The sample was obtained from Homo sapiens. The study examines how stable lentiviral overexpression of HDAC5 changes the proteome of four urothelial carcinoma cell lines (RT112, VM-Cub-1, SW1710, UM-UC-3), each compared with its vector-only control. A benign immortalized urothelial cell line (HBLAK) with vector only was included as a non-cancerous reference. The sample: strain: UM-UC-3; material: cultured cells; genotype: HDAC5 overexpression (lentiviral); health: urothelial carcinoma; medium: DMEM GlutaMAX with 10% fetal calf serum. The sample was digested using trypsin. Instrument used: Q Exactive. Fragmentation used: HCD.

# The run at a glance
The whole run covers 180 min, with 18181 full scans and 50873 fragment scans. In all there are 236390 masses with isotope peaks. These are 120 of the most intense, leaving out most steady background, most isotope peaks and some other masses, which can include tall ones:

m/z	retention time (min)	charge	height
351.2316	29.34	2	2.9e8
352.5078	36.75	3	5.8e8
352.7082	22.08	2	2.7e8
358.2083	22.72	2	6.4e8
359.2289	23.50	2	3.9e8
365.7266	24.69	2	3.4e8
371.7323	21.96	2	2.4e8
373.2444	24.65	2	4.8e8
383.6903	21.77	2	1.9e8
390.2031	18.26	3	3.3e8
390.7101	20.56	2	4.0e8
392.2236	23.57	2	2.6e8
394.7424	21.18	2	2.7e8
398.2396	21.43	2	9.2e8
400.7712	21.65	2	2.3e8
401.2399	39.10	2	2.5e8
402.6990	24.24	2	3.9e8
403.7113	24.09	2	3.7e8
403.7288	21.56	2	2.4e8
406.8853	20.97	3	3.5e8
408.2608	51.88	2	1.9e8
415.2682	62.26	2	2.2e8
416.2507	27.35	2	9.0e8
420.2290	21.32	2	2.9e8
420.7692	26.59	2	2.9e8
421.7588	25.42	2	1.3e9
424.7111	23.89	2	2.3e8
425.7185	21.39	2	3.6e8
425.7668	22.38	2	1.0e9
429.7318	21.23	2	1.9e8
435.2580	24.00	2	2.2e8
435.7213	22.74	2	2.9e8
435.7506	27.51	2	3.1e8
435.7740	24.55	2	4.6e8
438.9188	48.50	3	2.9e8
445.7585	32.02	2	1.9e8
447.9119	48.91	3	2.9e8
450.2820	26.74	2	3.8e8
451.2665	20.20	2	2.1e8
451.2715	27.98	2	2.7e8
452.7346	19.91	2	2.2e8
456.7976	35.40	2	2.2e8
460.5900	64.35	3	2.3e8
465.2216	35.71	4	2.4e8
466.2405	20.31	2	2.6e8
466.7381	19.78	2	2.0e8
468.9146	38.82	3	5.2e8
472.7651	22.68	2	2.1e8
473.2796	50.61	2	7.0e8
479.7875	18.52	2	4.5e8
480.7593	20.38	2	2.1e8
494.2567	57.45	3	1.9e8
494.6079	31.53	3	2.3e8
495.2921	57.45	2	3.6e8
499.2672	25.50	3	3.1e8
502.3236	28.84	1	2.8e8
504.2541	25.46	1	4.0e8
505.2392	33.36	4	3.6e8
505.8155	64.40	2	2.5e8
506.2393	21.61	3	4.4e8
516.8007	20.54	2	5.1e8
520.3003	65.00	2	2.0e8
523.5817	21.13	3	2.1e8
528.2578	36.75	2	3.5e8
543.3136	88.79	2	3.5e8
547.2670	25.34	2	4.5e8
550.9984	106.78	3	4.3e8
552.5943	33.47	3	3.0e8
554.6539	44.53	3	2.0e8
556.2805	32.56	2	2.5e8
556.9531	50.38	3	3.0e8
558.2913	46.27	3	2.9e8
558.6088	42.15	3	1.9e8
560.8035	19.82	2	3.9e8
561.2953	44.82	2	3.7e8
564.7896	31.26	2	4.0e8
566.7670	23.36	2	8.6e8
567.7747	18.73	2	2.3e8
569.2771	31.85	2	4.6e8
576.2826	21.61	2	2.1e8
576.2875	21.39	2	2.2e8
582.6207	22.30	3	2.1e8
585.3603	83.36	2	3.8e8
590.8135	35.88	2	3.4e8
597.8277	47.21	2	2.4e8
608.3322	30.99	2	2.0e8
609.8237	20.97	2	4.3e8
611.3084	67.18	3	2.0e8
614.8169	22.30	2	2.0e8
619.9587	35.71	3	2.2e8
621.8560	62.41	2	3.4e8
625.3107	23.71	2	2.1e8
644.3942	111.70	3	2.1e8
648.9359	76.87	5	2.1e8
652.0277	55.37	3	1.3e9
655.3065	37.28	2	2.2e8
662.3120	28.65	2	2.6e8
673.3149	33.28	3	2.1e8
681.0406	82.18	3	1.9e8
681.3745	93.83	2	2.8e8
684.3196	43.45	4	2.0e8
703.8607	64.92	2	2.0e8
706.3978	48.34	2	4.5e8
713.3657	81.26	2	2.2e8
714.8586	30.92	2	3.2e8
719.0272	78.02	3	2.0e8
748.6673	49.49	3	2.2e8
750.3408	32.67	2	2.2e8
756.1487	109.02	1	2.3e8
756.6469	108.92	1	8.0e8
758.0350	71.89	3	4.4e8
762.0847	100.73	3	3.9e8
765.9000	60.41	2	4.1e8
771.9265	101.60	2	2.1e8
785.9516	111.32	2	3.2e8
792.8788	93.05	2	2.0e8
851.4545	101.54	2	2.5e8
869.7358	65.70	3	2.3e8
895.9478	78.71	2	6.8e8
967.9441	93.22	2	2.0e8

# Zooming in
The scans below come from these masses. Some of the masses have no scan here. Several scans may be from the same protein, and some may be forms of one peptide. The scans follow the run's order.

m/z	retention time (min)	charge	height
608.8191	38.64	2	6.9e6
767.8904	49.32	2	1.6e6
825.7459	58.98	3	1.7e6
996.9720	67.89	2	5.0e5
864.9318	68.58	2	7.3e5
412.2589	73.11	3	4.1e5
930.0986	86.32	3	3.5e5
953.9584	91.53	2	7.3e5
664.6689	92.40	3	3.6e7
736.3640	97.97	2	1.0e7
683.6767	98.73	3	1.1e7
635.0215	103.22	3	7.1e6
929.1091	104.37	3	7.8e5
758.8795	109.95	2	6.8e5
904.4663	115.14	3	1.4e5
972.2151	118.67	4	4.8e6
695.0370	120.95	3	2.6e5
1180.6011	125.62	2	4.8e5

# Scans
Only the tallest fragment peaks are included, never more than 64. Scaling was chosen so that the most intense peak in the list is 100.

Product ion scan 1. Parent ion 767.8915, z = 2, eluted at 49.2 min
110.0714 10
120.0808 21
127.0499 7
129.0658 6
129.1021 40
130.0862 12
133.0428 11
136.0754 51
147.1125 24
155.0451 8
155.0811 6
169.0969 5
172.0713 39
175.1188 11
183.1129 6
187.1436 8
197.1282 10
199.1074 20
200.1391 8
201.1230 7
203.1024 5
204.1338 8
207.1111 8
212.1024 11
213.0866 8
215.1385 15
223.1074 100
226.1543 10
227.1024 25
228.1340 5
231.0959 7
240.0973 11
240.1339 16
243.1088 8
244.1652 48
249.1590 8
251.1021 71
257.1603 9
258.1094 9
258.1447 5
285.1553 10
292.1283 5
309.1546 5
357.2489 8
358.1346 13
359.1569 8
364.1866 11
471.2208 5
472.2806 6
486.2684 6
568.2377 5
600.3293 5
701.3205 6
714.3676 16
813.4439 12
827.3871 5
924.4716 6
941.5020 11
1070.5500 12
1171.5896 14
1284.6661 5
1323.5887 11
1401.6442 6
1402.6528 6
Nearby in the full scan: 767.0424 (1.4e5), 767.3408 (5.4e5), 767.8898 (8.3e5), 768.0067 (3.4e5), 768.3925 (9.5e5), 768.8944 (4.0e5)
Likeliest peptide: SYLTEQVNQDLPK 99%
Assigned peaks: 129.1021 y1-18; 130.0862 y1-17; 136.0754 imm(Y); 147.1125 y1; 187.1436 internal LT-28; 197.1282 internal LT-18; 200.1391 internal QV-28; 203.1024 internal TE-28; 213.0866 internal TE-18; 215.1385 internal LT; 223.1074 a2; 226.1543 y2-18; 228.1340 internal QV; 231.0959 internal TE; 240.0973 internal EQ-18; 243.1088 internal NQ; 244.1652 y2; 251.1021 b2; 258.1094 internal EQ; 357.2489 y3; 358.1346 internal NQD; 359.1569 internal TEQ; 364.1866 b3; 471.2208 internal EQVN; 472.2806 y4; 600.3293 y5; 714.3676 y6; 813.4439 y7; 924.4716 y8-17; 941.5020 y8; 1070.5500 y9; 1171.5896 y10; 1284.6661 y11

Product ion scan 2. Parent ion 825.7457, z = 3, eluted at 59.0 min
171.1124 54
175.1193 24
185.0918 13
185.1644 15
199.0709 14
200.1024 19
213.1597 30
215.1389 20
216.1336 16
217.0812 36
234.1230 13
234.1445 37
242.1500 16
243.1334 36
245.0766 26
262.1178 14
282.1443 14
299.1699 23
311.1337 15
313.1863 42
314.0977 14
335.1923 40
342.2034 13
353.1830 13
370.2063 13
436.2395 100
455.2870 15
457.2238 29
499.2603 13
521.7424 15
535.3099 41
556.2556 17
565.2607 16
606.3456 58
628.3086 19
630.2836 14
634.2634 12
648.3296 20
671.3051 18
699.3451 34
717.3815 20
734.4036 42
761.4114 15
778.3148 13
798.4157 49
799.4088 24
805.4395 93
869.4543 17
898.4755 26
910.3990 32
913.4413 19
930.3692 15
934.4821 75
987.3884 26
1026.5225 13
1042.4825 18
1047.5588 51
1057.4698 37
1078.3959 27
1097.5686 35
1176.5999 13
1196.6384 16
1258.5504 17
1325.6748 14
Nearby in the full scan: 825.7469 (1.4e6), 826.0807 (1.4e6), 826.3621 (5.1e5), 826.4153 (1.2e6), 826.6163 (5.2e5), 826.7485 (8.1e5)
Likeliest peptide: VAPSKWEAVDESELEAQAVTTSK 99%
Assigned peaks: 171.1124 b2; 185.0918 internal PS; 199.0709 internal ES-18; 200.1024 internal AQ; 215.1389 internal EL-28; 216.1336 y2-18; 217.0812 internal ES; 234.1445 y2; 242.1500 b5^2+; 243.1334 internal EL; 245.0766 internal DE; 299.1699 internal QAV; 313.1863 internal PSK; 335.1923 y3; 370.2063 internal AQAV; 436.2395 y4; 535.3099 y5; 606.3456 y6; 628.3086 internal PSKWE; 699.3451 internal PSKWEA; 717.3815 y7-17; 734.4036 y7; 798.4157 b7; 805.4395 y8; 869.4543 b8; 934.4821 y9; 1047.5588 y10; 1176.5999 y11

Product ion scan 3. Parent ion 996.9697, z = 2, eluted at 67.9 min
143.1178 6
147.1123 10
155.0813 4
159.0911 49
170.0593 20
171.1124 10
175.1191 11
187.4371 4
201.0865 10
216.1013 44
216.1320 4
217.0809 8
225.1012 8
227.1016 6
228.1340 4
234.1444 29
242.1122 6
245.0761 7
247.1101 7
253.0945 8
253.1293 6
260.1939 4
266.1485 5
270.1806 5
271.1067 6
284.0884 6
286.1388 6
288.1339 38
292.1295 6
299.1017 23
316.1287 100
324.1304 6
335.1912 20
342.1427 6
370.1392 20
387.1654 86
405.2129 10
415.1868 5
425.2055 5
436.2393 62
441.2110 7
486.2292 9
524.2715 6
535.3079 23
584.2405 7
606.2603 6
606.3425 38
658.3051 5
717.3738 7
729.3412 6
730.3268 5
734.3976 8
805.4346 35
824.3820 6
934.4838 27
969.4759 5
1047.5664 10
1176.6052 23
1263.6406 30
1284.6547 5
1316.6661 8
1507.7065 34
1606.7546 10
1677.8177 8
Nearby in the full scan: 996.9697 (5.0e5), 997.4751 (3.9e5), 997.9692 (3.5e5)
Relative to scan 2, the neutral mass is about 482.29 Da lighter. Shared peaks include that scan's y4, y5, y6, y7, y8, y9, y10 and y11. Moved by the same mass: that scan's b7 to 316.1287 (b2 here), b8 to 387.1654 (b3 here).
Likeliest peptide: WEAVDESELEAQAVTTSK 99%
Assigned peaks: 143.1178 internal AV-28; 147.1123 y1; 159.0911 imm(W); 171.1124 internal AV; 201.0865 internal EA; 216.1320 y2-18; 217.0809 internal ES; 234.1444 y2; 245.0761 internal DE; 286.1388 internal AVD; 288.1339 a2; 316.1287 b2; 335.1912 y3; 387.1654 b3; 436.2393 y4; 486.2292 b4; 535.3079 y5; 606.3425 y6; 717.3738 y7-17; 734.3976 y7; 805.4346 y8; 934.4838 y9; 1047.5664 y10; 1176.6052 y11; 1263.6406 y12; 1507.7065 y14; 1677.8177 y16

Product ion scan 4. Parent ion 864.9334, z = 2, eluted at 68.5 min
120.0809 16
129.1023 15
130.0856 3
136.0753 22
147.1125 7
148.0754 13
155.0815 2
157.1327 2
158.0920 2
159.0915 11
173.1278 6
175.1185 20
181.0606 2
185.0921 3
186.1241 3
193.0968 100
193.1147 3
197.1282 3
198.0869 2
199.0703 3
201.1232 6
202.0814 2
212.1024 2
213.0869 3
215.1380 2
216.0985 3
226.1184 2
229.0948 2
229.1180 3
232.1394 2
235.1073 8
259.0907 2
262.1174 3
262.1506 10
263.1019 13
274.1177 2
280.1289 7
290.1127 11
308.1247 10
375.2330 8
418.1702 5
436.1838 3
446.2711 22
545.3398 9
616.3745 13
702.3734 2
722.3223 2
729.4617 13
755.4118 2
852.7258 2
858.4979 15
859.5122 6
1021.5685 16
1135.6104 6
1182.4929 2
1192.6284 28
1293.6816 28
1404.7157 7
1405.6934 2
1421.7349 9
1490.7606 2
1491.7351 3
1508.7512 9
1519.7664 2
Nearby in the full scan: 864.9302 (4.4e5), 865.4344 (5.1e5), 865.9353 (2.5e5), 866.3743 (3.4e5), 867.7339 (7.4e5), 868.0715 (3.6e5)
Likeliest peptide: [+57.0215]-YSQTGNYELAVALSR 85%
Assigned peaks: 136.0753 imm(Y); 158.0920 y1-17; 173.1278 internal LS-28; 175.1185 y1; 193.0968 a1; 198.0869 internal SQ-18; 201.1232 internal LS; 216.0985 internal SQ; 262.1506 y2; 280.1289 a2; 290.1127 b2-18; 308.1247 b2; 375.2330 y3; 418.1702 b3-18; 436.1838 b3; 446.2711 y4; 545.3398 y5; 616.3745 y6; 702.3734 y13-18^2+; 729.4617 y7; 858.4979 y8; 1021.5685 y9; 1135.6104 y10; 1192.6284 y11; 1293.6816 y12; 1404.7157 y13-17; 1421.7349 y13; 1490.7606 y14-18; 1491.7351 y14-17; 1508.7512 y14

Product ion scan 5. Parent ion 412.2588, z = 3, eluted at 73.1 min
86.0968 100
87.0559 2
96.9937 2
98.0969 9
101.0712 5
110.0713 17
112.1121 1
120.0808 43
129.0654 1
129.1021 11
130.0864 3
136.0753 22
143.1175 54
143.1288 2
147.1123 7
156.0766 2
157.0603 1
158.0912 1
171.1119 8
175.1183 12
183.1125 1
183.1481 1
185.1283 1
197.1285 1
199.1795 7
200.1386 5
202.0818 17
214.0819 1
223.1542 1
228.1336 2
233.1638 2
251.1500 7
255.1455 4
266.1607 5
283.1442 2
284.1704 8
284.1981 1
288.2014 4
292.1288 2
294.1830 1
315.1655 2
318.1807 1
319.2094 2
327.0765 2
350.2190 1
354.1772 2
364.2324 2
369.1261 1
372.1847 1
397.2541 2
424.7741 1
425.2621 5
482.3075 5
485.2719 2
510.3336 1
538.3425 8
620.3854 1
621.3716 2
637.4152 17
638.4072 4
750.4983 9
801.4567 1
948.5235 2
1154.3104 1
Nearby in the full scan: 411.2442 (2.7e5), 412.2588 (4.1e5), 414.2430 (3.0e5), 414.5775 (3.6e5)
Likeliest peptide: [+57.0215]-ISNLIVLHLR 90%
Assigned peaks: 86.0968 imm(L/I); 87.0559 imm(N); 110.0713 imm(H); 143.1175 a1; 158.0912 y1-17; 171.1119 b1; 175.1183 y1; 200.1386 internal NL-28; 202.0818 internal SN; 223.1542 internal LH-28; 228.1336 internal NL; 251.1500 internal LH; 288.2014 y2; 315.1655 internal SNL; 319.2094 y5^2+; 350.2190 internal VLH; 354.1772 b3-18; 364.2324 internal LHL; 372.1847 b3; 425.2621 y3; 485.2719 b4; 538.3425 y4; 620.3854 y5-17; 637.4152 y5; 750.4983 y6

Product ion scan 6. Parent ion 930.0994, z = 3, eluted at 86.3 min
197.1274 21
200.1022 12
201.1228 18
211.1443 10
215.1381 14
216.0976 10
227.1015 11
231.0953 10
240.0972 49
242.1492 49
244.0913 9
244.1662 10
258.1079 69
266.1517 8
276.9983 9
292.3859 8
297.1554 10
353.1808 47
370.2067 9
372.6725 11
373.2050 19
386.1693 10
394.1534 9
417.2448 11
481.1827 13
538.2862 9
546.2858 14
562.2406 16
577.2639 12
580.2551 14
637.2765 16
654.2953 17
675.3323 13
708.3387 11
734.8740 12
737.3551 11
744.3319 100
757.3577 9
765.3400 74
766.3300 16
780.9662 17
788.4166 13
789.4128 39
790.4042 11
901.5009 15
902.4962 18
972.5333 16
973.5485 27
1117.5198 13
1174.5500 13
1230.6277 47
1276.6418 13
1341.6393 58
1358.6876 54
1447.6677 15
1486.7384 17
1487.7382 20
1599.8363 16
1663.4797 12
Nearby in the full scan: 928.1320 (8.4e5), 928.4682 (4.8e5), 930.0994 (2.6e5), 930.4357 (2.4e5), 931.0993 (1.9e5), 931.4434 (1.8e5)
Likeliest peptide: C[+39.9949]LHSVGQPLTGQGEPVSQWPC[+57.0215]NPEK 40%
Assigned peaks: 372.6725 y6^2+; 373.2050 y3; 394.1534 b3; 481.1827 b4; 562.2406 b5-18; 580.2551 b5; 637.2765 b6; 744.3319 y6; 765.3400 b7; 1341.6393 y11; 1447.6677 b14

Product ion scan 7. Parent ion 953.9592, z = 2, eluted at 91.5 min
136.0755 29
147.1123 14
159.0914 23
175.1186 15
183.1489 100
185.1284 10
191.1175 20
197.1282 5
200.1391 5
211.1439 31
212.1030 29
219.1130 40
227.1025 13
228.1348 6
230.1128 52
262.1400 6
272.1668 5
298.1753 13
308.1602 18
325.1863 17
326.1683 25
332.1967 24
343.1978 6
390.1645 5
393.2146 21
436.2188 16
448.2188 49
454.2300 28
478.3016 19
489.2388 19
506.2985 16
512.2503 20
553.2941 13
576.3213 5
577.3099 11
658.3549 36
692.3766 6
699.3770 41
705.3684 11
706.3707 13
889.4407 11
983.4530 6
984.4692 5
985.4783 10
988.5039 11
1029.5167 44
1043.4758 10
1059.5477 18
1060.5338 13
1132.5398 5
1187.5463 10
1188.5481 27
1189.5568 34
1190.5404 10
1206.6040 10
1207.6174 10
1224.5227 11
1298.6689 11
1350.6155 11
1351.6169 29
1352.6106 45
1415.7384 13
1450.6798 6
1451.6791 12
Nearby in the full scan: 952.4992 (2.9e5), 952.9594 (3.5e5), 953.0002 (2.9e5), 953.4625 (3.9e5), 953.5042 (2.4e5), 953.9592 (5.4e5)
Likeliest peptide: QTLATPAMGDIQVGMMDK 90%
Assigned peaks: 147.1123 y1; 212.1030 b2-18; 230.1128 b2; 262.1400 y2; 325.1863 b3-18; 326.1683 b3-17; 343.1978 b3; 1224.5227 y11

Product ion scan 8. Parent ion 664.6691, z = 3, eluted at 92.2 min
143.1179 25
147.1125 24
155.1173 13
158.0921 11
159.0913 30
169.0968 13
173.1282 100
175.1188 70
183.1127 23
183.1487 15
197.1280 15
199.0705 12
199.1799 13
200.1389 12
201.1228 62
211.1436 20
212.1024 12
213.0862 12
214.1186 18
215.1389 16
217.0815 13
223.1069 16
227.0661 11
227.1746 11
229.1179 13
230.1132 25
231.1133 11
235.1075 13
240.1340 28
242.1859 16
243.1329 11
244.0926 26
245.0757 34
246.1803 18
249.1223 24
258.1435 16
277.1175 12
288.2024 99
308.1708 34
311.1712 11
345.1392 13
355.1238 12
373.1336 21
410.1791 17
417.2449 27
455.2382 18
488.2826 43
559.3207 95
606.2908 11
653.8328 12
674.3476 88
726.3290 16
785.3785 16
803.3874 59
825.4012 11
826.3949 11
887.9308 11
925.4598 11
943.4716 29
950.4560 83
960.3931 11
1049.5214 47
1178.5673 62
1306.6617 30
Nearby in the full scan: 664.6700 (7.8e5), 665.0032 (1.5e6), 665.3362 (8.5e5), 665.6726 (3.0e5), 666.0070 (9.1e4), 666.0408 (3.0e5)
Likeliest peptide: VTQDELKEVFEDAAEIR 99%
Assigned peaks: 158.0921 y1-17; 173.1282 a2; 175.1188 y1; 183.1127 b2-18; 201.1228 b2; 212.1024 internal TQ-18; 215.1389 internal EL-28; 217.0815 internal DE-28; 227.0661 internal DE-18; 229.1179 internal EV; 230.1132 internal TQ; 240.1340 internal KE-18; 242.1859 internal LK; 243.1329 internal EL; 244.0926 internal QD; 245.0757 internal DE; 249.1223 internal FE-28; 258.1435 internal KE; 277.1175 internal FE; 288.2024 y2; 311.1712 b3-18; 345.1392 internal TQD; 355.1238 internal QDE-18; 373.1336 internal QDE; 417.2449 y3; 488.2826 y4; 559.3207 y5; 653.8328 y11^2+; 674.3476 y6; 785.3785 y7-18; 803.3874 y7; 887.9308 y15-17^2+; 925.4598 b8-18; 943.4716 b8; 950.4560 y8; 1049.5214 y9; 1178.5673 y10; 1306.6617 y11

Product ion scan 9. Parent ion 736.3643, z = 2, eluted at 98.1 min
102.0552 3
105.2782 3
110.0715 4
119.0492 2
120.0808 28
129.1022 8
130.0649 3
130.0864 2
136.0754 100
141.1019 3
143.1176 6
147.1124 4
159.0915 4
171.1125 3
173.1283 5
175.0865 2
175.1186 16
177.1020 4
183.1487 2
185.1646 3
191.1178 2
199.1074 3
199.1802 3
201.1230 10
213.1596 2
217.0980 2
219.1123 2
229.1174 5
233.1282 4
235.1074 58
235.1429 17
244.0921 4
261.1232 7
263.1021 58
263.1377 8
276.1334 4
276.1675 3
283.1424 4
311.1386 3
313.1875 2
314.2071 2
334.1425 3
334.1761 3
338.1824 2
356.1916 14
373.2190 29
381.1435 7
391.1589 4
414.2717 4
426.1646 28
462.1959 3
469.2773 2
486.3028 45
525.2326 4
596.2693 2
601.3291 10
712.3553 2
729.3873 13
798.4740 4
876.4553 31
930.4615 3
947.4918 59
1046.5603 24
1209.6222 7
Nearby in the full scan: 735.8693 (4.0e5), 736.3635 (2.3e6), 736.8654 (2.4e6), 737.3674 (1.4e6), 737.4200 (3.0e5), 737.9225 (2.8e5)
Likeliest peptide: DFYVAFQDLPTR 99%
Assigned peaks: 120.0808 imm(F); 136.0754 imm(Y); 143.1176 internal VA-28; 171.1125 internal VA; 175.1186 y1; 191.1178 internal AF-28; 199.1074 internal PT; 201.1230 internal DL-28; 219.1123 internal AF; 229.1174 internal DL; 235.1074 a2; 235.1429 internal YV-28; 244.0921 internal QD; 263.1021 b2; 263.1377 internal YV; 276.1334 internal FQ; 276.1675 y2; 283.1424 internal FY-28; 311.1386 internal FY; 334.1761 internal YVA; 356.1916 y3-17; 373.2190 y3; 391.1589 internal FQD; 426.1646 b3; 462.1959 internal AFQD; 469.2773 y4-17; 486.3028 y4; 525.2326 b4; 596.2693 b5; 601.3291 y5; 712.3553 y6-17; 729.3873 y6; 876.4553 y7; 930.4615 y8-17; 947.4918 y8; 1046.5603 y9; 1209.6222 y10

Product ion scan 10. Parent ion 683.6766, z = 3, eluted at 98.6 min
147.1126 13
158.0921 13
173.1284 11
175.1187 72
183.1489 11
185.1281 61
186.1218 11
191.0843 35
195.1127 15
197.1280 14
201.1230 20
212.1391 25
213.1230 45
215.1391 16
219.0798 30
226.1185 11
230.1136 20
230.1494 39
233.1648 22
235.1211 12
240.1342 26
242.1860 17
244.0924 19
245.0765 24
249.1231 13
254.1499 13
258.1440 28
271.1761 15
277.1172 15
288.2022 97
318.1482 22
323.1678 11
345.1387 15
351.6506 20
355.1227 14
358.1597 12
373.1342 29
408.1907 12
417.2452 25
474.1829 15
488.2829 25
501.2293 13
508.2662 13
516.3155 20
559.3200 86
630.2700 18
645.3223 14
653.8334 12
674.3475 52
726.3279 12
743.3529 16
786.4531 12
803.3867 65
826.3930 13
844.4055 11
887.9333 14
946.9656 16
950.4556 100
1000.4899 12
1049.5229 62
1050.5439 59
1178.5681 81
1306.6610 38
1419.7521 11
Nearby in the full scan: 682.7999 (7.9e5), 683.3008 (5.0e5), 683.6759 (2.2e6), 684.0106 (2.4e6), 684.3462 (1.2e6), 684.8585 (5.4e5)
Against scan 8, the neutral mass is about 57.02 Da heavier. Shared peaks include that scan's y5, y6, y7, y8, y9, y10, y11 and y11^2+. Moved by the same mass: scan 8's b2 to 258.1440, b8 to 1000.4899.
Likeliest peptide: [+57.0215]-VTQDELKEVFEDAAEIR 90%
Assigned peaks: 158.0921 y1-17; 175.1187 y1; 230.1136 internal TQ; 230.1494 a2; 240.1342 b2-18; 242.1860 internal LK; 244.0924 internal QD; 245.0765 internal DE; 249.1231 internal FE-28; 258.1440 b2; 271.1761 y2-17; 277.1172 internal FE; 288.2022 y2; 345.1387 internal TQD; 355.1227 internal QDE-18; 358.1597 internal DEL; 373.1342 internal QDE; 417.2452 y3; 474.1829 internal TQDE; 488.2829 y4; 501.2293 b4; 559.3200 y5; 630.2700 b5; 645.3223 y11-17^2+; 653.8334 y11^2+; 674.3475 y6; 726.3279 b6-17; 743.3529 b6; 803.3867 y7; 887.9333 y15-17^2+; 946.9656 y16^2+; 950.4556 y8; 1000.4899 b8; 1049.5229 y9; 1178.5681 y10; 1306.6610 y11; 1419.7521 y12

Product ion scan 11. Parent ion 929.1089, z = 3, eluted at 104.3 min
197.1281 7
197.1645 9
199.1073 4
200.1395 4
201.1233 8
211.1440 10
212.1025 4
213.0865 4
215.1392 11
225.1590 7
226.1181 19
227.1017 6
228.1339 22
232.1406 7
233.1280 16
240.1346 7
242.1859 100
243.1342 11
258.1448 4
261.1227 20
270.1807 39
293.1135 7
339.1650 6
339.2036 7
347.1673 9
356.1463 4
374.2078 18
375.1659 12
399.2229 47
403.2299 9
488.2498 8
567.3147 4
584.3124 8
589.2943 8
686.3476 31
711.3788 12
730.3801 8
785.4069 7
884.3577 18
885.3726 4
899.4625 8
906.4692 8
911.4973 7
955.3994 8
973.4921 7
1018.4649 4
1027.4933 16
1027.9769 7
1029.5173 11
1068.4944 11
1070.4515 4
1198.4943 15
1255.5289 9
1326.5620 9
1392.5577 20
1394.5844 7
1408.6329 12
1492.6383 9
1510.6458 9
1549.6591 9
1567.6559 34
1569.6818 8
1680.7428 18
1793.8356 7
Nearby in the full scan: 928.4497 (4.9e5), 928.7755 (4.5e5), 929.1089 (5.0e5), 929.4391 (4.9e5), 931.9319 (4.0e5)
Likeliest peptide: QLSEGKSSSSYHTWNTGTEGPFVER isolated at M+1 30%
Assigned peaks: 403.2299 y3; 730.3801 b7; 973.4921 y9-18; 1027.9769 y18^2+; 1793.8356 b16

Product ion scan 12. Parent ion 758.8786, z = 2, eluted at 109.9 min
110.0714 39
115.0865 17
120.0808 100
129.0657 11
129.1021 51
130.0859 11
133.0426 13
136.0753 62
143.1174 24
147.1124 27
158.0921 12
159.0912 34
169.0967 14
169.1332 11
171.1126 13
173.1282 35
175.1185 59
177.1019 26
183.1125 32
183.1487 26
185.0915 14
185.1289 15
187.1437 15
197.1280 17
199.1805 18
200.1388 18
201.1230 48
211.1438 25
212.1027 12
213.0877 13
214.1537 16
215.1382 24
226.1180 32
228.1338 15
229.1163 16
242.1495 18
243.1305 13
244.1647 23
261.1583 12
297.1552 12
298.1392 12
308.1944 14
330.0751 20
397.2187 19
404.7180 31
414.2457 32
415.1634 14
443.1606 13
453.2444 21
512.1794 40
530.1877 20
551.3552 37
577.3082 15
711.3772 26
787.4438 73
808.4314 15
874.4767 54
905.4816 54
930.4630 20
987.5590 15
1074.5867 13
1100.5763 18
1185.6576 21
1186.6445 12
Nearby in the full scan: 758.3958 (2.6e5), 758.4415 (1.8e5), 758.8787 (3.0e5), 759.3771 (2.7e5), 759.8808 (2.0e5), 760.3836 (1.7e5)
Likeliest peptide: C[+39.9949]ADLSLSPIYPAAR 70%
Assigned peaks: 136.0753 imm(Y); 158.0921 y1-17; 175.1185 y1; 330.0751 b3; 397.2187 y4-17; 414.2457 y4; 415.1634 a4; 443.1606 b4; 512.1794 b5-18; 530.1877 b5; 577.3082 y5; 787.4438 y7; 874.4767 y8; 987.5590 y9; 1074.5867 y10

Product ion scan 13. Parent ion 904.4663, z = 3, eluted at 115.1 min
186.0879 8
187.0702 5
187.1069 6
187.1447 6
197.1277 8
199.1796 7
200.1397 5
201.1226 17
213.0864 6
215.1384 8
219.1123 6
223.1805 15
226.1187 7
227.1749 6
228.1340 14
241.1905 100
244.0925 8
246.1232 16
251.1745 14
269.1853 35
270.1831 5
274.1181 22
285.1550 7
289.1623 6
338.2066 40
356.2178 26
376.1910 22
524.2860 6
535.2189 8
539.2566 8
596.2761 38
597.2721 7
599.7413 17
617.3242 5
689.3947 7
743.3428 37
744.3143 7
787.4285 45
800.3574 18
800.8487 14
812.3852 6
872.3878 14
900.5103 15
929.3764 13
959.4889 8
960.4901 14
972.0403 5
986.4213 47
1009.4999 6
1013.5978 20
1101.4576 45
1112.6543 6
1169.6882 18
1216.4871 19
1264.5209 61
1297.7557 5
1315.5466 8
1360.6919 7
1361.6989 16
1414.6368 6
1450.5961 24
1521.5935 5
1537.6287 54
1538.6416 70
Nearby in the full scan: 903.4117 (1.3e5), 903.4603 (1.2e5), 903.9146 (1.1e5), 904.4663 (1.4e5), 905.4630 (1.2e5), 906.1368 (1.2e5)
Likeliest peptide: [+57.0215]-HYQEEGQGTEVVQGVLLGLVVEDR 25% or H[+57.0215]YQEEGQGTEVVQGVLLGLVVEDR 5%
Assigned peaks (top candidate): 535.2189 b9-18^2+; 599.7413 b10-18^2+; 617.3242 y5; 787.4285 y7; 800.3574 b14^2+; 900.5103 y8; 929.3764 b7; 1013.5978 y9; 1112.6543 y10; 1169.6882 y11; 1216.4871 b10; 1297.7557 y12; 1315.5466 b11; 1414.6368 b12

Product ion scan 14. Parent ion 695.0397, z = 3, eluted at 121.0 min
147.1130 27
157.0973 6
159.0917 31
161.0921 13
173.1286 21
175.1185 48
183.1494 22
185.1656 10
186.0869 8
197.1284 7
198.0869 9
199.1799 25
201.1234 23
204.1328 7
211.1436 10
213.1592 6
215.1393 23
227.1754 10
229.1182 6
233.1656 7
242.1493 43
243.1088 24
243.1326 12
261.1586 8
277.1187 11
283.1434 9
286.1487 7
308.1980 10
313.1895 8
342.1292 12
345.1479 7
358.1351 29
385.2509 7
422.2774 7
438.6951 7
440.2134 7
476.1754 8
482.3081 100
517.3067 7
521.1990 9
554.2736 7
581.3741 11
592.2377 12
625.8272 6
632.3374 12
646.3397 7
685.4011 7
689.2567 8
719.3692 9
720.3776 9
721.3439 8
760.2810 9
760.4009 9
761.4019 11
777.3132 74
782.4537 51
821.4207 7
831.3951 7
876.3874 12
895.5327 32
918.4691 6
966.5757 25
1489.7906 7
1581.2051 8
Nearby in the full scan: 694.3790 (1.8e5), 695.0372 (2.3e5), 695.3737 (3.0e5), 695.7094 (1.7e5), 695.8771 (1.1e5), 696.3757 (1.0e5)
Likeliest peptide: [+57.0215]-ANDYANAVLQALSNVPPLR 70%
Assigned peaks: 173.1286 internal LS-28; 175.1185 y1; 183.1494 internal PL-28; 185.1656 internal VL-28; 186.0869 internal AN; 197.1284 internal VP; 201.1234 internal LS; 211.1436 internal PL; 213.1592 internal VL; 242.1493 internal LQ; 243.1088 b2; 308.1980 internal PPL; 313.1895 internal LQA; 358.1351 b3; 385.2509 y3; 482.3081 y4; 521.1990 b4; 581.3741 y5; 592.2377 b5; 689.2567 b6-17; 760.2810 b7-17; 777.3132 b7; 782.4537 y7; 876.3874 b8; 895.5327 y8; 966.5757 y9

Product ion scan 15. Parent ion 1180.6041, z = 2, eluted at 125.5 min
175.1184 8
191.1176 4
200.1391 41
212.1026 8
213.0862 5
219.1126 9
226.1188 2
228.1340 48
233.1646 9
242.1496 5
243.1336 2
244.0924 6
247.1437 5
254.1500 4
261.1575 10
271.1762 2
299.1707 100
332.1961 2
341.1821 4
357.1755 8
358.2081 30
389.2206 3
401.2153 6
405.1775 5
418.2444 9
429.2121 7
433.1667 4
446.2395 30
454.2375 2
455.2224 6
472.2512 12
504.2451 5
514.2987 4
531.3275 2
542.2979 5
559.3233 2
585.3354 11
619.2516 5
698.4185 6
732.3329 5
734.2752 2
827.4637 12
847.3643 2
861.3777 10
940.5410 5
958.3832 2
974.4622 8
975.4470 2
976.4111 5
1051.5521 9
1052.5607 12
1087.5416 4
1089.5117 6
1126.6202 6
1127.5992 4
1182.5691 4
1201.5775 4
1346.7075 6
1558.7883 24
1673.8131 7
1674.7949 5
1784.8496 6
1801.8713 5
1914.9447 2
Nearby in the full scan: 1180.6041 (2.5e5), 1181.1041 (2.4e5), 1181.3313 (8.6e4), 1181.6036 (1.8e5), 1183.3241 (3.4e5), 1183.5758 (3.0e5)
Likeliest peptide: [+57.0215]-GLAFIQDPDGYWIEILNPNK 70%
Assigned peaks: 191.1176 internal AF-28; 200.1391 a2; 212.1026 internal NP; 213.0862 internal DP; 219.1126 internal AF; 228.1340 b2; 242.1496 internal IQ; 243.1336 internal IE; 244.0924 internal QD; 261.1575 y2; 271.1762 a3; 299.1707 b3; 332.1961 internal LAF; 341.1821 y3-17; 357.1755 internal IQD; 358.2081 y3; 389.2206 internal FIQ; 418.2444 a4; 429.2121 internal WIE; 446.2395 b4; 454.2375 y4-18; 455.2224 y4-17; 472.2512 y4; 504.2451 internal FIQD; 531.3275 a5; 542.2979 internal WIEI; 559.3233 b5; 585.3354 y5; 619.2516 internal PDGYW; 698.4185 y6; 732.3329 internal PDGYWI; 827.4637 y7; 940.5410 y8; 1126.6202 y9; 1346.7075 y11; 1558.7883 y13; 1673.8131 y14; 1784.8496 y15-17; 1801.8713 y15; 1914.9447 y16

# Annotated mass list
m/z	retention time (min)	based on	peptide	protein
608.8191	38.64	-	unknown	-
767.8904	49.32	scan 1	SYLTEQVNQDLPK	PCK2
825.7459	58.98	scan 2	VAPSKWEAVDESELEAQAVTTSK	U2SURP
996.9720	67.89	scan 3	WEAVDESELEAQAVTTSK	U2SURP
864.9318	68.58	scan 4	[+57.0215]-YSQTGNYELAVALSR	DDOST
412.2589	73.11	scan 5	[+57.0215]-ISNLIVLHLR	MCM6
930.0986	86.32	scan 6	C[+39.9949]LHSVGQPLTGQGEPVSQWPC[+57.0215]NPEK (only a guess)	PCK2, if the peptide is right
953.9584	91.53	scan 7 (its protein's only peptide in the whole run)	QTLATPAMGDIQVGMMDK	RIMS2 (rests on one peptide)
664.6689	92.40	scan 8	VTQDELKEVFEDAAEIR	NCL
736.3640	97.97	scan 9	DFYVAFQDLPTR	MCM6
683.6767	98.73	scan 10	[+57.0215]-VTQDELKEVFEDAAEIR	NCL
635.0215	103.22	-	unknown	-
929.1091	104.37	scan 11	QLSEGKSSSSYHTWNTGTEGPFVER isolated at M+1 (only a guess)	GEMIN5, if the peptide is right
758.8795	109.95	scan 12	C[+39.9949]ADLSLSPIYPAAR (uncertain)	LIG1, if the peptide is right
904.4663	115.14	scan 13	[+57.0215]-HYQEEGQGTEVVQGVLLGLVVEDR (only a guess)	EIF3H, if the peptide is right
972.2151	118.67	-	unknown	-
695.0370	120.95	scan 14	[+57.0215]-ANDYANAVLQALSNVPPLR (uncertain)	USP39, if the peptide is right
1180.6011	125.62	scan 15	[+57.0215]-GLAFIQDPDGYWIEILNPNK (uncertain)	GLO1, if the peptide is right

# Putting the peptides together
- Scans 2 and 3: 2 peptides of U2 snRNP-associated SURP motif-containing protein (U2SURP, O15042). These scans cover residues 756-778 of its 1029 residues.
- Scans 5 and 9: 2 peptides of DNA replication licensing factor MCM6 (MCM6, Q14566). These scans cover residues 109-120 and 723-732 of its 821 residues.